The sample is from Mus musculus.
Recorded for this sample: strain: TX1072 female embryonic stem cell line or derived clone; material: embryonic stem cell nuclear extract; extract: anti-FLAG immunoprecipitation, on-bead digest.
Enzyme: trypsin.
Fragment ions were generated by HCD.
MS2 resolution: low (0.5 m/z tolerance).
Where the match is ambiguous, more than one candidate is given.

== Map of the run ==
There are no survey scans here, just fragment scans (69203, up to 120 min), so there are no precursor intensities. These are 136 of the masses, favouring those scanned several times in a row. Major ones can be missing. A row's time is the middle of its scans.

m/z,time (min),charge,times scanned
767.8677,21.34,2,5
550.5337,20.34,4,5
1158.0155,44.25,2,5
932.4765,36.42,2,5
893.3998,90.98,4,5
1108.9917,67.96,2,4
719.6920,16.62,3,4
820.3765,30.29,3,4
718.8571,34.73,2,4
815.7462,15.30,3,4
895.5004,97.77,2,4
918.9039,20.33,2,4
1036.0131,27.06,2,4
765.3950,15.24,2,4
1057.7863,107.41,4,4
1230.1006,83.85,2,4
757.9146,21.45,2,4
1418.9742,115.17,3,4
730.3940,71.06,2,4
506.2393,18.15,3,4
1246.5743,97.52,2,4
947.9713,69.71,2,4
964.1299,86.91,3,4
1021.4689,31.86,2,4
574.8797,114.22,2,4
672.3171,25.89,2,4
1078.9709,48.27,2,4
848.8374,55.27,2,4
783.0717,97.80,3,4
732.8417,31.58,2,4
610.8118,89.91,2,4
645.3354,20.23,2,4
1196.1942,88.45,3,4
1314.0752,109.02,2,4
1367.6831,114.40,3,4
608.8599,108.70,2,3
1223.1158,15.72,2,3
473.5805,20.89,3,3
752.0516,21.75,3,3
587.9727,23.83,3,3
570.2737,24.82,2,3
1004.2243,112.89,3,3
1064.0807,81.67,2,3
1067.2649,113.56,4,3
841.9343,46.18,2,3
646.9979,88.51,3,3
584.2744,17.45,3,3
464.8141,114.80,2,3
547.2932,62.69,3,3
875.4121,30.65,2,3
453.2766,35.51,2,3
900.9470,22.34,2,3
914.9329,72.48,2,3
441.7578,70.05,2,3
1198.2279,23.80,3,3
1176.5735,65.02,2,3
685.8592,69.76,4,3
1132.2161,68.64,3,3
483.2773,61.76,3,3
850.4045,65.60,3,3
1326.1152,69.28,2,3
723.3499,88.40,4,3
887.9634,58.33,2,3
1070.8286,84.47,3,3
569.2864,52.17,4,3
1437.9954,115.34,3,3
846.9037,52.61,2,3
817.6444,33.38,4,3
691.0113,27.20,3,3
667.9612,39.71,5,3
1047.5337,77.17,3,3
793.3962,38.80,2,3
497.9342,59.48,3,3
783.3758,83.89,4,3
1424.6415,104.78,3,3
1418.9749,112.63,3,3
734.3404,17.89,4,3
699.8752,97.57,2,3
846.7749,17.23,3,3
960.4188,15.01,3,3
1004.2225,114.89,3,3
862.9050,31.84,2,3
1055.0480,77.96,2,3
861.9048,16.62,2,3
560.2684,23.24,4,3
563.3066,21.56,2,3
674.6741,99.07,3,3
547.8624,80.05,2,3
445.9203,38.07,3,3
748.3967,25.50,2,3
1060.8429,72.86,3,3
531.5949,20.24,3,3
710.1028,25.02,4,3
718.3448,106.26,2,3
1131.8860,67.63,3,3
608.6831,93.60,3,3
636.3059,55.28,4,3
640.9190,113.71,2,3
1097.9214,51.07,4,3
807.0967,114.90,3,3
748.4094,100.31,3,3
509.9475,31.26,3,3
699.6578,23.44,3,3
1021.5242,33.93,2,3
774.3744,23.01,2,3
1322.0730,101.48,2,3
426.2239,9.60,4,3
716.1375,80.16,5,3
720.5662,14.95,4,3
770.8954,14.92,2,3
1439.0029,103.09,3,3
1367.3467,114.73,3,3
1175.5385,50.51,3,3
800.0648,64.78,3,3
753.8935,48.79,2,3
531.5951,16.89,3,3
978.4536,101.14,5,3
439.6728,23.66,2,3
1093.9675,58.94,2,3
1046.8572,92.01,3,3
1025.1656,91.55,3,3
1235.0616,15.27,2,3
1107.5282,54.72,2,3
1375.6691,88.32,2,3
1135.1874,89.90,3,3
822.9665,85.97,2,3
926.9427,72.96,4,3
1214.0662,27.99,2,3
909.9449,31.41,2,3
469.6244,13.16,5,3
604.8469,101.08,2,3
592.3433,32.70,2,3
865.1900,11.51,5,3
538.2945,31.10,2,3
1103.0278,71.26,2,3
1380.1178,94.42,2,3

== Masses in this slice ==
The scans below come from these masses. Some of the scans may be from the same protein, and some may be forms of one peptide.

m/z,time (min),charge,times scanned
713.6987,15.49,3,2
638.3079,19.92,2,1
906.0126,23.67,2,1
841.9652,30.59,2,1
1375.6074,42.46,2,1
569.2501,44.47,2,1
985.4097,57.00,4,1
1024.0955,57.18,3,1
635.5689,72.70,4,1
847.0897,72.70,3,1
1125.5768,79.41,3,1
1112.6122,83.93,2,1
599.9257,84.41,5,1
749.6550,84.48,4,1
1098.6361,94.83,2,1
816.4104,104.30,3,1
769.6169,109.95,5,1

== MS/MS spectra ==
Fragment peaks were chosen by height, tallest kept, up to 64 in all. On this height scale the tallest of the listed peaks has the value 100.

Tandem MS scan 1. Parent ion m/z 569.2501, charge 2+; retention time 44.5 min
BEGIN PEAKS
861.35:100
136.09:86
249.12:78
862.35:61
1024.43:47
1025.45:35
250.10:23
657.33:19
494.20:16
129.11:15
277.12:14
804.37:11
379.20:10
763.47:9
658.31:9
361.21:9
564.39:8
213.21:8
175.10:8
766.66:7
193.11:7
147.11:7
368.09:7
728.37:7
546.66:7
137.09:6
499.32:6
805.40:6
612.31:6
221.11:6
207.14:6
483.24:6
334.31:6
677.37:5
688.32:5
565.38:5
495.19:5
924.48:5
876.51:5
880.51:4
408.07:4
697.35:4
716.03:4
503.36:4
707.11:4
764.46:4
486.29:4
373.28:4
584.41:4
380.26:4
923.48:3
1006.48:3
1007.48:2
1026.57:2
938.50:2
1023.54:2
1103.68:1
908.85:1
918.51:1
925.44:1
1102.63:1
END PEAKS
Shortlist:
- IYGFYDECK (99%)
From: Serine/threonine-protein phosphatase PP1-alpha catalytic subunit (Ppp1ca, P62137) (or a close relative)
Marked peaks:
129.11	y1-H2O+
136.09	Imm-Y
147.11	y1+
249.12	a2+
250.10	y2+
277.12	b2+
334.31	b3+
361.21	y3-H2O+
379.20	y3+
494.20	y4+
495.19	y4+ isotope
657.33	y5+
658.31	y5+ isotope
804.37	y6+
805.40	y6+ isotope
861.35	y7+
862.35	y7+ isotope
1006.48	y8-H2O+
1024.43	y8+
1025.45	y8+ isotope

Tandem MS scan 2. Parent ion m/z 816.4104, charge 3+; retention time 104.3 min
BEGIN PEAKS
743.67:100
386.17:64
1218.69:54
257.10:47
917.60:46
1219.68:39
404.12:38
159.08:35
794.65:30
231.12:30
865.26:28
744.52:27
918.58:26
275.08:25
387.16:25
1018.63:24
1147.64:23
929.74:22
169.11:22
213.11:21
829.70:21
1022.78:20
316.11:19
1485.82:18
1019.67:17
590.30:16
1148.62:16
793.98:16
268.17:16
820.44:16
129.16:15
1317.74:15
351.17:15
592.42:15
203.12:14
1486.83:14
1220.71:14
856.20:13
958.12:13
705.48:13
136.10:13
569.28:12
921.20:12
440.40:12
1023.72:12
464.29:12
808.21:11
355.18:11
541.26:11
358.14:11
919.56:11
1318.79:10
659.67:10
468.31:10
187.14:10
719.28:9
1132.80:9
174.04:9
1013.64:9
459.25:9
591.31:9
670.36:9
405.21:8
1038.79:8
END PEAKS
Shortlist:
- [+42.0106]-MTEWEAATPAVAETPDIKLFGK (99%)
From: Small ribosomal subunit protein uS7 (Rps5, P97461)
Marked peaks:
159.08	Imm-W
174.04	b1+
187.14	y2-NH3+
257.10	b2-H2O+
275.08	b2+
351.17	y3+
386.17	b3-H2O+
404.12	b3+
405.21	b3+ isotope
459.25	y8++
464.29	y4+
590.30	b4+
591.31	b4+ isotope
592.42	y5+
659.67	y12++
705.48	y6+
719.28	b5+
743.67	y14++
793.98	y15++
820.44	y7+
829.70	y16++
865.26	y17++
917.60	y8+
918.58	y8+ isotope
929.74	y18++
1013.64	y19-H2O++
1018.63	y9+
1019.67	y9+ isotope
1022.78	y19++
1147.64	y10+
1148.62	y10+ isotope
1218.69	y11+
1219.68	y11+ isotope
1317.74	y12+
1318.79	y12+ isotope
1485.82	y14+
1486.83	y14+ isotope

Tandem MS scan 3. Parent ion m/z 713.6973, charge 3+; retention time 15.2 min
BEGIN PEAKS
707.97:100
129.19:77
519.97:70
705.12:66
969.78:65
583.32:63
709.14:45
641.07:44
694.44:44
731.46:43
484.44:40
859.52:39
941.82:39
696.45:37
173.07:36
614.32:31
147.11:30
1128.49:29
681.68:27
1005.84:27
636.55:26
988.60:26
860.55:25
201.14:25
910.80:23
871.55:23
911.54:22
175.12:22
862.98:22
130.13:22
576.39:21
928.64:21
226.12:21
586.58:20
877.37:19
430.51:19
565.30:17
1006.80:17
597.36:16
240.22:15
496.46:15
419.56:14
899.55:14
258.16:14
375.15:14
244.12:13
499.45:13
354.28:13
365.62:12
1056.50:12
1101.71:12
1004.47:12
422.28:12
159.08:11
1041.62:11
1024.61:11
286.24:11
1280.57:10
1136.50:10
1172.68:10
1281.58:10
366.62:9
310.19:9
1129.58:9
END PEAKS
Shortlist:
- RGPTSDSHEALEKEVQSLR (99%)
From: TRIO and F-actin-binding protein (Triobp, Q99KW3)
Marked peaks:
129.19	a1+
175.12	y1+
375.15	y3+
430.51	y7++
484.44	b9++
499.45	b5+
519.97	b10++
576.39	b11++
597.36	b6-NH3+
614.32	b6+
641.07	b12++
705.12	b13++
707.97	precursor-H2O+++
731.46	y6+
859.52	y7+
860.55	y7+ isotope
988.60	y8+
1101.71	y9+
1172.68	y10+
1280.57	b12+
1281.58	b12+ isotope

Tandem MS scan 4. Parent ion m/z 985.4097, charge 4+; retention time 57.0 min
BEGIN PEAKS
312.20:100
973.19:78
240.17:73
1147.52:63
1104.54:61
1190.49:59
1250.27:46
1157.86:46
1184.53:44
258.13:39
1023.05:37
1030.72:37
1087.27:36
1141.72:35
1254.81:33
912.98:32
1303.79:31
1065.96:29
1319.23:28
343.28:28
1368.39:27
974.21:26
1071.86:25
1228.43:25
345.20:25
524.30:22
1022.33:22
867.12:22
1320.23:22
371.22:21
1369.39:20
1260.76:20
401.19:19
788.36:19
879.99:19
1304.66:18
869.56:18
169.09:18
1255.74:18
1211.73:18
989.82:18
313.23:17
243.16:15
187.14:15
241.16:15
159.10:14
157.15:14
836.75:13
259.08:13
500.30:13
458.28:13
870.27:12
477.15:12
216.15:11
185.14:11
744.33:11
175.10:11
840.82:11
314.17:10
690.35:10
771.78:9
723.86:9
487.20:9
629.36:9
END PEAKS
Shortlist:
- VSALEEDMDDVESSEEEEEEDEKLERVPS[+79.9663]PDHR (95%)
From: Pre-mRNA-splicing factor 38A (Prpf38a, Q4FK66)
Marked peaks:
159.10	a2+
169.09	b2-H2O+
175.10	y1+
187.14	b2+
240.17	b3-H2O+
258.13	b3+
312.20	y2+
343.28	a4+
371.22	b4+
500.30	b5+
524.30	y4+
629.36	b6+
690.35	y6-H3PO4+
744.33	b7+
788.36	y6+
869.56	y21+++ or y7-H2O+
870.27	y7-NH3+
1022.33	y25+++
1023.05	y16++
1065.96	y26+++
1104.54	y27+++
1141.72	b20++
1147.52	y28+++
1254.81	y21-H3PO4++ or b22-H2O++
1303.79	y21++
1368.39	y22++

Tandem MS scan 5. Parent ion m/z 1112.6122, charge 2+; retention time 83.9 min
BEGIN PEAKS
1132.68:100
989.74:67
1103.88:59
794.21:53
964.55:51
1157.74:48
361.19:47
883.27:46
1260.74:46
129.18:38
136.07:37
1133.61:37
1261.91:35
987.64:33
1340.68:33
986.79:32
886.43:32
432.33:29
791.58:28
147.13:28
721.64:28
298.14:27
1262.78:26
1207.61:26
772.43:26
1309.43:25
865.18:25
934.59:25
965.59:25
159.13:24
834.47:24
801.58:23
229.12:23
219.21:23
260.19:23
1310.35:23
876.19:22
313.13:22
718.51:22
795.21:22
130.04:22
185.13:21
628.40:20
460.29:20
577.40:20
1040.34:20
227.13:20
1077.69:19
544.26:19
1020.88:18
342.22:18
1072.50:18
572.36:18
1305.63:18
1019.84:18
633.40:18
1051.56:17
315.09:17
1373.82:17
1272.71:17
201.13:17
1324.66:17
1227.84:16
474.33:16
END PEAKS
Shortlist:
- FVGGVYGGNIKPTPFLCLTLK (99%)
From: Pre-mRNA-splicing factor 38A (Prpf38a, Q4FK66)
Marked peaks:
129.18	y1-H2O+
136.07	Imm-Y
147.13	y1+
219.21	a2+
229.12	b2-H2O+
260.19	y2+
361.19	b4+ or y3+
432.33	a5+
460.29	b5+
474.33	y4+
577.40	y5+
801.58	y15++
834.47	b9-NH3+
876.19	b17++
883.27	y16++
934.59	y8+
964.55	b10+
965.59	b10+ isotope
989.74	y19++
1103.88	precursor-H2O++
1132.68	y10+
1133.61	y10+ isotope
1260.74	y11+
1261.91	y11+ isotope
1272.71	b13-H2O+
1373.82	y12+

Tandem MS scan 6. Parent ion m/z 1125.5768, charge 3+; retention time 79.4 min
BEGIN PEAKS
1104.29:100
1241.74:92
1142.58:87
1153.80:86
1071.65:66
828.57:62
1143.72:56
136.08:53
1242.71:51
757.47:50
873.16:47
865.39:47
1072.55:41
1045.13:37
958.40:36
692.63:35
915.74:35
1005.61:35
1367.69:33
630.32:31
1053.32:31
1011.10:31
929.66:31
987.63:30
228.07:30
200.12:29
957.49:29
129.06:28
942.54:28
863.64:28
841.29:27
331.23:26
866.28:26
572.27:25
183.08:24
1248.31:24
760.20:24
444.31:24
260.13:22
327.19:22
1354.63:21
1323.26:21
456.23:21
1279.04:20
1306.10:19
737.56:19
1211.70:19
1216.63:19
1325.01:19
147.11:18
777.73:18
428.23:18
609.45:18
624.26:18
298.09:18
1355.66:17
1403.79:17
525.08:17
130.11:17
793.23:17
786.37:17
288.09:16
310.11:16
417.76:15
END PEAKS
Shortlist:
- QVVESVGNQMGVGKESDIYIVANEAGQQLALK (98%)
From: Serine/threonine-protein kinase RIO2 (Riok2, Q9CQS5)
Marked peaks:
129.06	y1-H2O+
136.08	Imm-Y
147.11	y1+
200.12	a2+
228.07	b2+
260.13	y2+
310.11	b3-NH3+
327.19	b3+
331.23	y3+
444.31	y4+
456.23	b4+
572.27	y5+ or y11++
757.47	y7+
828.57	y8+
873.16	b17++
929.66	b18++
957.49	y9+
1011.10	b19++
1071.65	y10+
1142.58	y11+
1143.72	y11+ isotope
1211.70	b12-NH3+
1241.74	y12+
1242.71	y12+ isotope
1367.69	y26++

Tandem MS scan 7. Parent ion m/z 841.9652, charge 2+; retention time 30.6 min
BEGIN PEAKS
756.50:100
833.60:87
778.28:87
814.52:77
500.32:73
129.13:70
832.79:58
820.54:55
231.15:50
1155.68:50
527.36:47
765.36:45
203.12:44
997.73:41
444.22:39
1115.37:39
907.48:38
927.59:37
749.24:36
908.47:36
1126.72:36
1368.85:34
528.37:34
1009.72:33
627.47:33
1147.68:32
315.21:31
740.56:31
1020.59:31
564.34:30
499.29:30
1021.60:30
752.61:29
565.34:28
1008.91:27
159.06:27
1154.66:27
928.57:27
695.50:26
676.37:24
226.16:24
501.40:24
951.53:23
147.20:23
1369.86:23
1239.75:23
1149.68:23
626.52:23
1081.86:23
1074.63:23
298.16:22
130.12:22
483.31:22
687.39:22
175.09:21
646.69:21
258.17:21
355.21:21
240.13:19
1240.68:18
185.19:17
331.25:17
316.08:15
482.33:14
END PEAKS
Shortlist:
- WQELEKLPLRENK (99%)
From: TRIO and F-actin-binding protein (Triobp, Q99KW3)
Marked peaks:
129.13	y1-H2O+
147.20	y1+
298.16	b2-NH3+
315.21	b2+
444.22	b3+
499.29	y8++
749.24	y12++
756.50	y6+
814.52	b6+
832.79	precursor-H2O++
927.59	b7+
928.57	b7+ isotope
997.73	y8+
1126.72	y9+
1239.75	y10+
1240.68	y10+ isotope
1368.85	y11+
1369.86	y11+ isotope

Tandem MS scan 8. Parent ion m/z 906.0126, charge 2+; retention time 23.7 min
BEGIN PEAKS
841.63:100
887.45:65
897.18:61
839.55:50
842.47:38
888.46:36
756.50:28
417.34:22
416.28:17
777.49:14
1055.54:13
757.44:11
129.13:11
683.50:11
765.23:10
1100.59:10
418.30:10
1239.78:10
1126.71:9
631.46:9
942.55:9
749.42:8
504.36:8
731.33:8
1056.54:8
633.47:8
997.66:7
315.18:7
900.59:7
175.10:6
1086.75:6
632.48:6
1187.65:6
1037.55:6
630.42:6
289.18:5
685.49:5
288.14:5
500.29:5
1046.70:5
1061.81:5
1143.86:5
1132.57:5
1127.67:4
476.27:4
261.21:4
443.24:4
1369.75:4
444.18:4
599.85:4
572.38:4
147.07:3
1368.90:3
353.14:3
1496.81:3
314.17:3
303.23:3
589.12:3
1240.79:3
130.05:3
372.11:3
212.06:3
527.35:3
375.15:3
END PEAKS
Relative to scan 7, the neutral mass is about 128.09 Da heavier. Recurring here: scan 7's y1+, y6+, y8+, y9+, y10+, y11+ and y12++. Shifted by that mass: that scan's b2+ to 443.24 (b3+ here), b3+ to 572.38 (b4+ here), b6+ to 942.55 (b7+ here), b7+ to 1055.54 (b8+ here).
Shortlist:
- KWQELEKLPLRENK (99%)
From: TRIO and F-actin-binding protein (Triobp, Q99KW3)
Marked peaks:
129.13	y1-H2O+
147.07	y1+
261.21	y2+
315.18	b2+
443.24	b3+
572.38	b4+
685.49	b5+
749.42	y12++
756.50	y6+
757.44	y6+ isotope
897.18	precursor-H2O++
942.55	b7+
997.66	y8+
1037.55	b8-H2O+
1055.54	b8+
1056.54	b8+ isotope
1126.71	y9+
1127.67	y9+ isotope
1239.78	y10+
1240.79	y10+ isotope
1368.90	y11+
1496.81	y12+

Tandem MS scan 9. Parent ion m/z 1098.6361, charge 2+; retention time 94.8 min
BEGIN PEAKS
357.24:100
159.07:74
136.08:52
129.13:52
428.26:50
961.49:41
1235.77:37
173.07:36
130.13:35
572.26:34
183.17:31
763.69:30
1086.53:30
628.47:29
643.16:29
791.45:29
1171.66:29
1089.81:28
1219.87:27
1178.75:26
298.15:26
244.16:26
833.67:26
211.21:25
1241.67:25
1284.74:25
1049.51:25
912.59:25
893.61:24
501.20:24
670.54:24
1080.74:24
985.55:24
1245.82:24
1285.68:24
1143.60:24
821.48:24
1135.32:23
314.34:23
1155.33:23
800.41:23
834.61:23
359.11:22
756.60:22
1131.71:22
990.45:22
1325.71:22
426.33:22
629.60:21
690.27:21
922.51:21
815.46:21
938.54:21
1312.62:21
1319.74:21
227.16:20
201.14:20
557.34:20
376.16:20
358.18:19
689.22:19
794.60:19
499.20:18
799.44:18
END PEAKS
Shortlist:
- SREIFLSQPILLELEAPLK (99%)
From: Serine/threonine-protein phosphatase PP1-alpha catalytic subunit (Ppp1ca, P62137) (or a close relative)
Marked peaks:
129.13	y1-H2O+
227.16	b2-NH3+
244.16	b2+
357.24	y3+
358.18	y3+ isotope
428.26	y4+
557.34	y5+
670.54	y6+
799.44	y7+
815.46	b7-H2O+
912.59	y8+
961.49	b8+
1089.81	precursor-H2O++
1171.66	b10+
1235.77	y11+
1284.74	b11+
1285.68	b11+ isotope

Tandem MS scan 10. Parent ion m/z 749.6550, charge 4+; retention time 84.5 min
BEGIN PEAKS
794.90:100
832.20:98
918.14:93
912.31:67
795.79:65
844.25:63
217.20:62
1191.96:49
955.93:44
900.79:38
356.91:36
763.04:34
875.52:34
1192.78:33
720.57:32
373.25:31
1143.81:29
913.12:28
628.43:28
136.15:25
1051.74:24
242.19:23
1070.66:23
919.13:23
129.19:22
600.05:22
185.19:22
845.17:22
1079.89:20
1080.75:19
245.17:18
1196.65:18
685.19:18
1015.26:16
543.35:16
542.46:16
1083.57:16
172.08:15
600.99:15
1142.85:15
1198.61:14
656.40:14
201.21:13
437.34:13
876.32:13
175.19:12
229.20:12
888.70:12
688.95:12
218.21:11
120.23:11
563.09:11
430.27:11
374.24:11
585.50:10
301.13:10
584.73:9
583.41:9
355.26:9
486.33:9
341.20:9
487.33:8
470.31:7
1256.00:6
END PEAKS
Shortlist:
- MLQIQPEKDIIVEFIKNEDFKYVR (99%)
From: Pre-mRNA-splicing factor 38A (Prpf38a, Q4FK66)
Marked peaks:
120.23	Imm-F
136.15	Imm-Y
175.19	y1+
217.20	a2+
245.17	b2+
355.26	b3-H2O+
356.91	y5++
373.25	b3+
374.24	b3+ isotope
437.34	y3+
486.33	b4+
542.46	b9++
563.09	y13+++
600.05	y9++
656.40	y10++
794.90	y12++ or y19+++
844.25	y13++
875.52	y21+++
900.79	y14++
918.14	y22+++
955.93	y23+++
1070.66	y8+
1083.57	b9+
1142.85	b19++
1191.96	y19++
1196.65	b10+
1198.61	y9+
1256.00	y20++

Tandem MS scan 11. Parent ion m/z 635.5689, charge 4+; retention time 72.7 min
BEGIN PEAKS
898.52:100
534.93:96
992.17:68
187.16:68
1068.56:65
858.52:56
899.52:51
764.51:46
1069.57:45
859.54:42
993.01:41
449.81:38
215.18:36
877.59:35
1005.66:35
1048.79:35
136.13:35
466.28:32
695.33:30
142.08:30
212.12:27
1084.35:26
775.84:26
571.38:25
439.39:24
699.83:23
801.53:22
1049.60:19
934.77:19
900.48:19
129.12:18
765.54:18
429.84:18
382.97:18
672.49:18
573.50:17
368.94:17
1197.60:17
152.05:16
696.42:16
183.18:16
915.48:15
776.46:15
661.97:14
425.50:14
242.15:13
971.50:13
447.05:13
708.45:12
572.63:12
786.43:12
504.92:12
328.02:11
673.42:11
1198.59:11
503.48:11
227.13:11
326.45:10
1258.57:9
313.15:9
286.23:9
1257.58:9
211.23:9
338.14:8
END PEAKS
Shortlist:
- LTGTAIDCYKYLEPLYNDYRK (99%)
From: Pre-mRNA-splicing factor 38A (Prpf38a, Q4FK66)
Marked peaks:
129.12	y1-H2O+
136.13	Imm-Y
187.16	a2+
215.18	b2+
286.23	y2-NH3+
429.84	y6++
466.28	y3+
534.93	y12+++ or y8++
661.97	y15+++
695.33	y5+
696.42	y5+ isotope
775.84	y19+++ or b14-H2O++
801.53	y12++
858.52	y6+
934.77	y14++
971.50	y7+
992.17	y15++
1048.79	y16++
1068.56	y8+
1069.57	y8+ isotope
1084.35	y17++
1197.60	y9+
1198.59	y9+ isotope

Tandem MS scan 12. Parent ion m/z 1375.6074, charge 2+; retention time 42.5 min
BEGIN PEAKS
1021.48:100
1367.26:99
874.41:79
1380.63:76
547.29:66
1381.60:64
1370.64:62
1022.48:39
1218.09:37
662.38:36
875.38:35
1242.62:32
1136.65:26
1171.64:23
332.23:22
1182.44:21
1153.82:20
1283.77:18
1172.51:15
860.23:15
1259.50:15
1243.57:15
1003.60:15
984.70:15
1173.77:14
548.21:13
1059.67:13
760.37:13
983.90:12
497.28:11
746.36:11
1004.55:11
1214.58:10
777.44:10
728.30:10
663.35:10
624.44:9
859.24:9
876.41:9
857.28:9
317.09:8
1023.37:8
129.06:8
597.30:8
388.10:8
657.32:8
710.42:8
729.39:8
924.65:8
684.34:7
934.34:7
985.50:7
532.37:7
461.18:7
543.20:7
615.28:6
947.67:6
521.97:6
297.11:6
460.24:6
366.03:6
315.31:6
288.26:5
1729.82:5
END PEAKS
Shortlist:
- MGQAGSTISNSHAQPFDFPDDSQNAK (99%)
From: Gap junction alpha-1 protein (Gja1, P23242)
Marked peaks:
129.06	y1-H2O+
315.31	y3-NH3+
317.09	b3+
332.23	y3+
388.10	b4+
460.24	y4+
532.37	b6+
547.29	y5+
548.21	y5+ isotope
615.28	b7-H2O+
662.38	y6+
663.35	y6+ isotope
728.30	b8-H2O+
746.36	b8+
760.37	y7-NH3+
777.44	y7+
859.24	y15++
874.41	y8+
875.38	y8+ isotope
1021.48	y9+
1022.48	y9+ isotope
1059.67	y19++
1136.65	y10+
1153.82	y21++
1171.64	b12+
1172.51	b12+ isotope
1182.44	y22++
1214.58	a13+
1242.62	b13+
1243.57	b13+ isotope
1283.77	y11+
1370.64	b14+
1380.63	y12+
1381.60	y12+ isotope
1729.82	b17+

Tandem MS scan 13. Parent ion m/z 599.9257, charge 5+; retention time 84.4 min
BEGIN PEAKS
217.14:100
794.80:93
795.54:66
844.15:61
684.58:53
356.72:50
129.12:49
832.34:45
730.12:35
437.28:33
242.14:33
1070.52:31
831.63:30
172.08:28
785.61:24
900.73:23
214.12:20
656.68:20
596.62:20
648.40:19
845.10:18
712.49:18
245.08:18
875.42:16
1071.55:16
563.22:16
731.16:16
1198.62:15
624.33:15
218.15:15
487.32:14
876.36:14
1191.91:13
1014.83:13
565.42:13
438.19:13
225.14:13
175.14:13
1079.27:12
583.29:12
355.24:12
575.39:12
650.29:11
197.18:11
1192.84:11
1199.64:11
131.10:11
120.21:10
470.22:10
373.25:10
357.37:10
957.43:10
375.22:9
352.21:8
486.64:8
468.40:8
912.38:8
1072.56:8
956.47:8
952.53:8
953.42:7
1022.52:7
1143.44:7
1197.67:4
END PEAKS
The same neutral mass as scan 10, in a different charge state and at about the same time. Shared peaks include scan 10's y3+, y8+, y9+, y13++, y13+++, y14++, y19++ and y21+++.
Shortlist:
- MLQIQPEKDIIVEFIKNEDFKYVR (99%)
From: Pre-mRNA-splicing factor 38A (Prpf38a, Q4FK66)
Marked peaks:
120.21	Imm-F
175.14	y1+
217.14	a2+
245.08	b2+
355.24	b3-H2O+
373.25	b3+
437.28	y3+
438.19	y3+ isotope
563.22	y13+++
565.42	y4+
596.62	precursor-H2O^5
712.49	y5+
730.12	y11++
785.61	y12-H2O++
794.80	y12++ or y19+++
844.15	y13++
875.42	y21+++
900.73	y14++
956.47	y7+
957.43	y15++
1014.83	y16++
1070.52	y8+
1071.55	y8+ isotope
1143.44	y18++
1191.91	y19++
1198.62	y9+
1199.64	y9+ isotope

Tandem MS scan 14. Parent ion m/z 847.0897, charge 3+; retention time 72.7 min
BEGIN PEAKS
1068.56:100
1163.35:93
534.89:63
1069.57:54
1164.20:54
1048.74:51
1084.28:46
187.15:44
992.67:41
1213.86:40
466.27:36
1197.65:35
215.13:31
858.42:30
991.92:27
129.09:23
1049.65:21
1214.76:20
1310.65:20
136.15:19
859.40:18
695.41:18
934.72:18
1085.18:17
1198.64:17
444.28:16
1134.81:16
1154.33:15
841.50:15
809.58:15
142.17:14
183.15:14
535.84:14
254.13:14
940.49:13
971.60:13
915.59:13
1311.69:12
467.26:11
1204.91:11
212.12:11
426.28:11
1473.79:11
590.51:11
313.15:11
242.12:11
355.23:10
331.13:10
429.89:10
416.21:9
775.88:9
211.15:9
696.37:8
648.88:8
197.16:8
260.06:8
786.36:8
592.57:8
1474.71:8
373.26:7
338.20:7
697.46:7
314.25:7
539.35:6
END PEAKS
Same neutral mass as scan 11, in a different charge state and at about the same time. Recurring here: that scan's y6++, y7+, y8+, y9+, y14++, y15++, y16++ and y17++.
Shortlist:
- LTGTAIDCYKYLEPLYNDYRK (99%)
From: Pre-mRNA-splicing factor 38A (Prpf38a, Q4FK66)
Marked peaks:
129.09	y1-H2O+
136.15	Imm-Y
187.15	a2+
197.16	b2-H2O+
215.13	b2+
254.13	b3-H2O+
355.23	b4-H2O+
373.26	b4+
426.28	b5-H2O+
429.89	y6++
444.28	b5+
466.27	y3+
467.26	y3+ isotope
534.89	y12+++ or y8++
539.35	b6-H2O+
695.41	y5+
696.37	y5+ isotope
775.88	b14-H2O++ or y19+++
809.58	y20+++
858.42	y6+
859.40	y6+ isotope
934.72	y14++
971.60	y7+
991.92	y15++
1048.74	y16++
1068.56	y8+
1069.57	y8+ isotope
1084.28	y17++
1134.81	y18++
1163.35	y19++
1197.65	y9+
1198.64	y9+ isotope
1213.86	y20++
1310.65	y10+
1311.69	y10+ isotope
1473.79	y11+
1474.71	y11+ isotope

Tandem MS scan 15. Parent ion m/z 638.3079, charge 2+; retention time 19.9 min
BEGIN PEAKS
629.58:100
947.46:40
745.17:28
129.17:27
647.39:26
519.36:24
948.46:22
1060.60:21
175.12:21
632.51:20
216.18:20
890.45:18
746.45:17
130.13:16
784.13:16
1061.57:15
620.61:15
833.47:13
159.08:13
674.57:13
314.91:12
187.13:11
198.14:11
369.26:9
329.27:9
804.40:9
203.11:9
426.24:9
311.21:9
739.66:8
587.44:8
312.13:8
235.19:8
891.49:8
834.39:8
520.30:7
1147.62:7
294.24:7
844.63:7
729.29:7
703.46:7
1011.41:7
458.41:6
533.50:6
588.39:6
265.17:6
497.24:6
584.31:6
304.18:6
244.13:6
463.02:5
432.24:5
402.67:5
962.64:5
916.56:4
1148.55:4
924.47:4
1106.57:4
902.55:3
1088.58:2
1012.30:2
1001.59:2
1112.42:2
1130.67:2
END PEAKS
Shortlist:
- QSLGGWQSQER (99%)
From: TRIO and F-actin-binding protein (Triobp, Q99KW3)
Marked peaks:
159.08	Imm-W
175.12	y1+
198.14	b2-H2O+
216.18	b2+
304.18	y2+
311.21	b3-H2O+
329.27	b3+
369.26	b4-NH3+
426.24	b5-NH3+
432.24	y3+
519.36	y4+
520.30	y4+ isotope
629.58	precursor-H2O++
647.39	y5+
833.47	y6+
834.39	y6+ isotope
890.45	y7+
891.49	y7+ isotope
947.46	y8+
948.46	y8+ isotope
1060.60	y9+
1061.57	y9+ isotope
1130.67	y10-NH3+
1147.62	y10+
1148.55	y10+ isotope

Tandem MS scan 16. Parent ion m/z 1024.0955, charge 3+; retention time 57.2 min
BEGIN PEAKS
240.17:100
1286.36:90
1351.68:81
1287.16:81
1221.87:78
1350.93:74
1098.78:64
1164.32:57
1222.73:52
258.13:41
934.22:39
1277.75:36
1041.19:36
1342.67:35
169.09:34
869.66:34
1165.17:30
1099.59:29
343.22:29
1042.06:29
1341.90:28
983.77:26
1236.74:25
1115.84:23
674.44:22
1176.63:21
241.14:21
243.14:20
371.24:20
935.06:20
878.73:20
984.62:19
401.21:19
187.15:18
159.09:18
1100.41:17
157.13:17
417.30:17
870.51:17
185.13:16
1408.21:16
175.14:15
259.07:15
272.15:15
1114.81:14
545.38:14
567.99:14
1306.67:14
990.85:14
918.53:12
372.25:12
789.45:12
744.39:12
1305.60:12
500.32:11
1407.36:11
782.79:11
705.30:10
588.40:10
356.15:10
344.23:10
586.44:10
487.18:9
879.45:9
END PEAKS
Against scan 4, the neutral mass is about 868.35 Da lighter. The peaks in common include scan 4's b2+, b3+, b4+, b5+, b7+ and y1+. Moved by the same mass, divided by the ion's charge: scan 4's y21++ to 869.66 (y14++ here), y22++ to 934.22 (y15++ here).
Shortlist:
- VSALEEDMDDVESSEEEEEEDEKLER (99%)
From: Pre-mRNA-splicing factor 38A (Prpf38a, Q4FK66)
Marked peaks:
157.13	y1-H2O+
159.09	a2+
169.09	b2-H2O+
175.14	y1+
187.15	b2+
240.17	b3-H2O+
258.13	b3+
343.22	a4+
371.24	b4+
417.30	y3+
500.32	b5+
545.38	y4+
674.44	y5+
744.39	b7+
789.45	y6+
869.66	y14++
918.53	y7+
934.22	y15++
983.77	y16++
1041.19	y17++
1098.78	y18++
1164.32	y19++
1176.63	y9+
1221.87	y20++
1286.36	y21++
1305.60	y10+
1350.93	y22++
1407.36	y23++

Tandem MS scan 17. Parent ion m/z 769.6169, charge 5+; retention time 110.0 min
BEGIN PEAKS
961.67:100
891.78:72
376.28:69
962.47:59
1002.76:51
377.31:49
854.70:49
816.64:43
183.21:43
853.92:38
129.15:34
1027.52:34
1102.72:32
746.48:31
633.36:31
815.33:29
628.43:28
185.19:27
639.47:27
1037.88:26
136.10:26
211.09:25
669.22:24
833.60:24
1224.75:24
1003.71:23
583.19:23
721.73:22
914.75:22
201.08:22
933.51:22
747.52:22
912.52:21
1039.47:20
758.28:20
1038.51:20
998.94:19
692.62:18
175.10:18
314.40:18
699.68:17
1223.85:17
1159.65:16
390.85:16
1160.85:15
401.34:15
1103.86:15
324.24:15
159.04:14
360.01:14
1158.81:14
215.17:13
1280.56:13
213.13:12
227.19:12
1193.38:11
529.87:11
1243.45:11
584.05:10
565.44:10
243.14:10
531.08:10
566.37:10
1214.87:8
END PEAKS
Shortlist:
- SREIFLSQPILLELEAPLKICGDIHGQYYDLLR with an M+1 precursor (98%)
From: Serine/threonine-protein phosphatase PP1-alpha catalytic subunit (Ppp1ca, P62137) (or a close relative)
Marked peaks:
136.10	Imm-Y
175.10	y1+
227.19	b2-NH3+
401.34	y3+
529.87	b9++
633.36	b5+
639.47	y10++
692.62	y18+++
699.68	b12++
746.48	b6+
833.60	b7+ or y14++
853.92	y22+++
891.78	y23+++
961.67	b8+ or y25+++
1002.76	y17++
1027.52	y8+
1038.51	y18++
1102.72	y19++
1214.87	y21-H2O++
1223.85	y21++ or b32+++
1280.56	y22++

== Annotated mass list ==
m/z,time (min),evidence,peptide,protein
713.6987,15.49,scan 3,RGPTSDSHEALEKEVQSLR,Triobp
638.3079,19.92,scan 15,QSLGGWQSQER,Triobp
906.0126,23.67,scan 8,KWQELEKLPLRENK,Triobp
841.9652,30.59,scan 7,WQELEKLPLRENK,Triobp
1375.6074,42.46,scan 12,MGQAGSTISNSHAQPFDFPDDSQNAK,Gja1
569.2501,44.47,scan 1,IYGFYDECK,Ppp1ca (or a close relative)
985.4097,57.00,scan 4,VSALEEDMDDVESSEEEEEEDEKLERVPS[+79.9663]PDHR,Prpf38a
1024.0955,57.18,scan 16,VSALEEDMDDVESSEEEEEEDEKLER,Prpf38a
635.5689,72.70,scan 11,LTGTAIDCYKYLEPLYNDYRK,Prpf38a
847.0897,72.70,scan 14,LTGTAIDCYKYLEPLYNDYRK,Prpf38a
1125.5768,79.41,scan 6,QVVESVGNQMGVGKESDIYIVANEAGQQLALK,Riok2
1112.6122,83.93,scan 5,FVGGVYGGNIKPTPFLCLTLK,Prpf38a
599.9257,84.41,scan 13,MLQIQPEKDIIVEFIKNEDFKYVR,Prpf38a
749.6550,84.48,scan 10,MLQIQPEKDIIVEFIKNEDFKYVR,Prpf38a
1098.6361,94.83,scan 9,SREIFLSQPILLELEAPLK,Ppp1ca (or a close relative)
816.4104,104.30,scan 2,[+42.0106]-MTEWEAATPAVAETPDIKLFGK,Rps5
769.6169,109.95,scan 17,SREIFLSQPILLELEAPLKICGDIHGQYYDLLR with an M+1 precursor,Ppp1ca (or a close relative)

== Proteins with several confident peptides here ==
- Scans 1, 9 and 17: 3 peptides of Serine/threonine-protein phosphatase PP1-alpha catalytic subunit (Ppp1ca, P62137). These scans cover residues 42-74 and 133-141 of its 330 residues. Each could also come from a close relative.
- Scans 3, 7, 8 and 15: 4 peptides of TRIO and F-actin-binding protein (Triobp, Q99KW3). These scans cover residues 1085-1095, 1679-1692 and 1708-1726 of its 2014 residues.
- Scans 4, 5, 10, 11, 13, 14 and 16: 5 peptides of Pre-mRNA-splicing factor 38A (Prpf38a, Q4FK66). These scans cover residues 56-100, 109-129 and 181-213 of its 312 residues.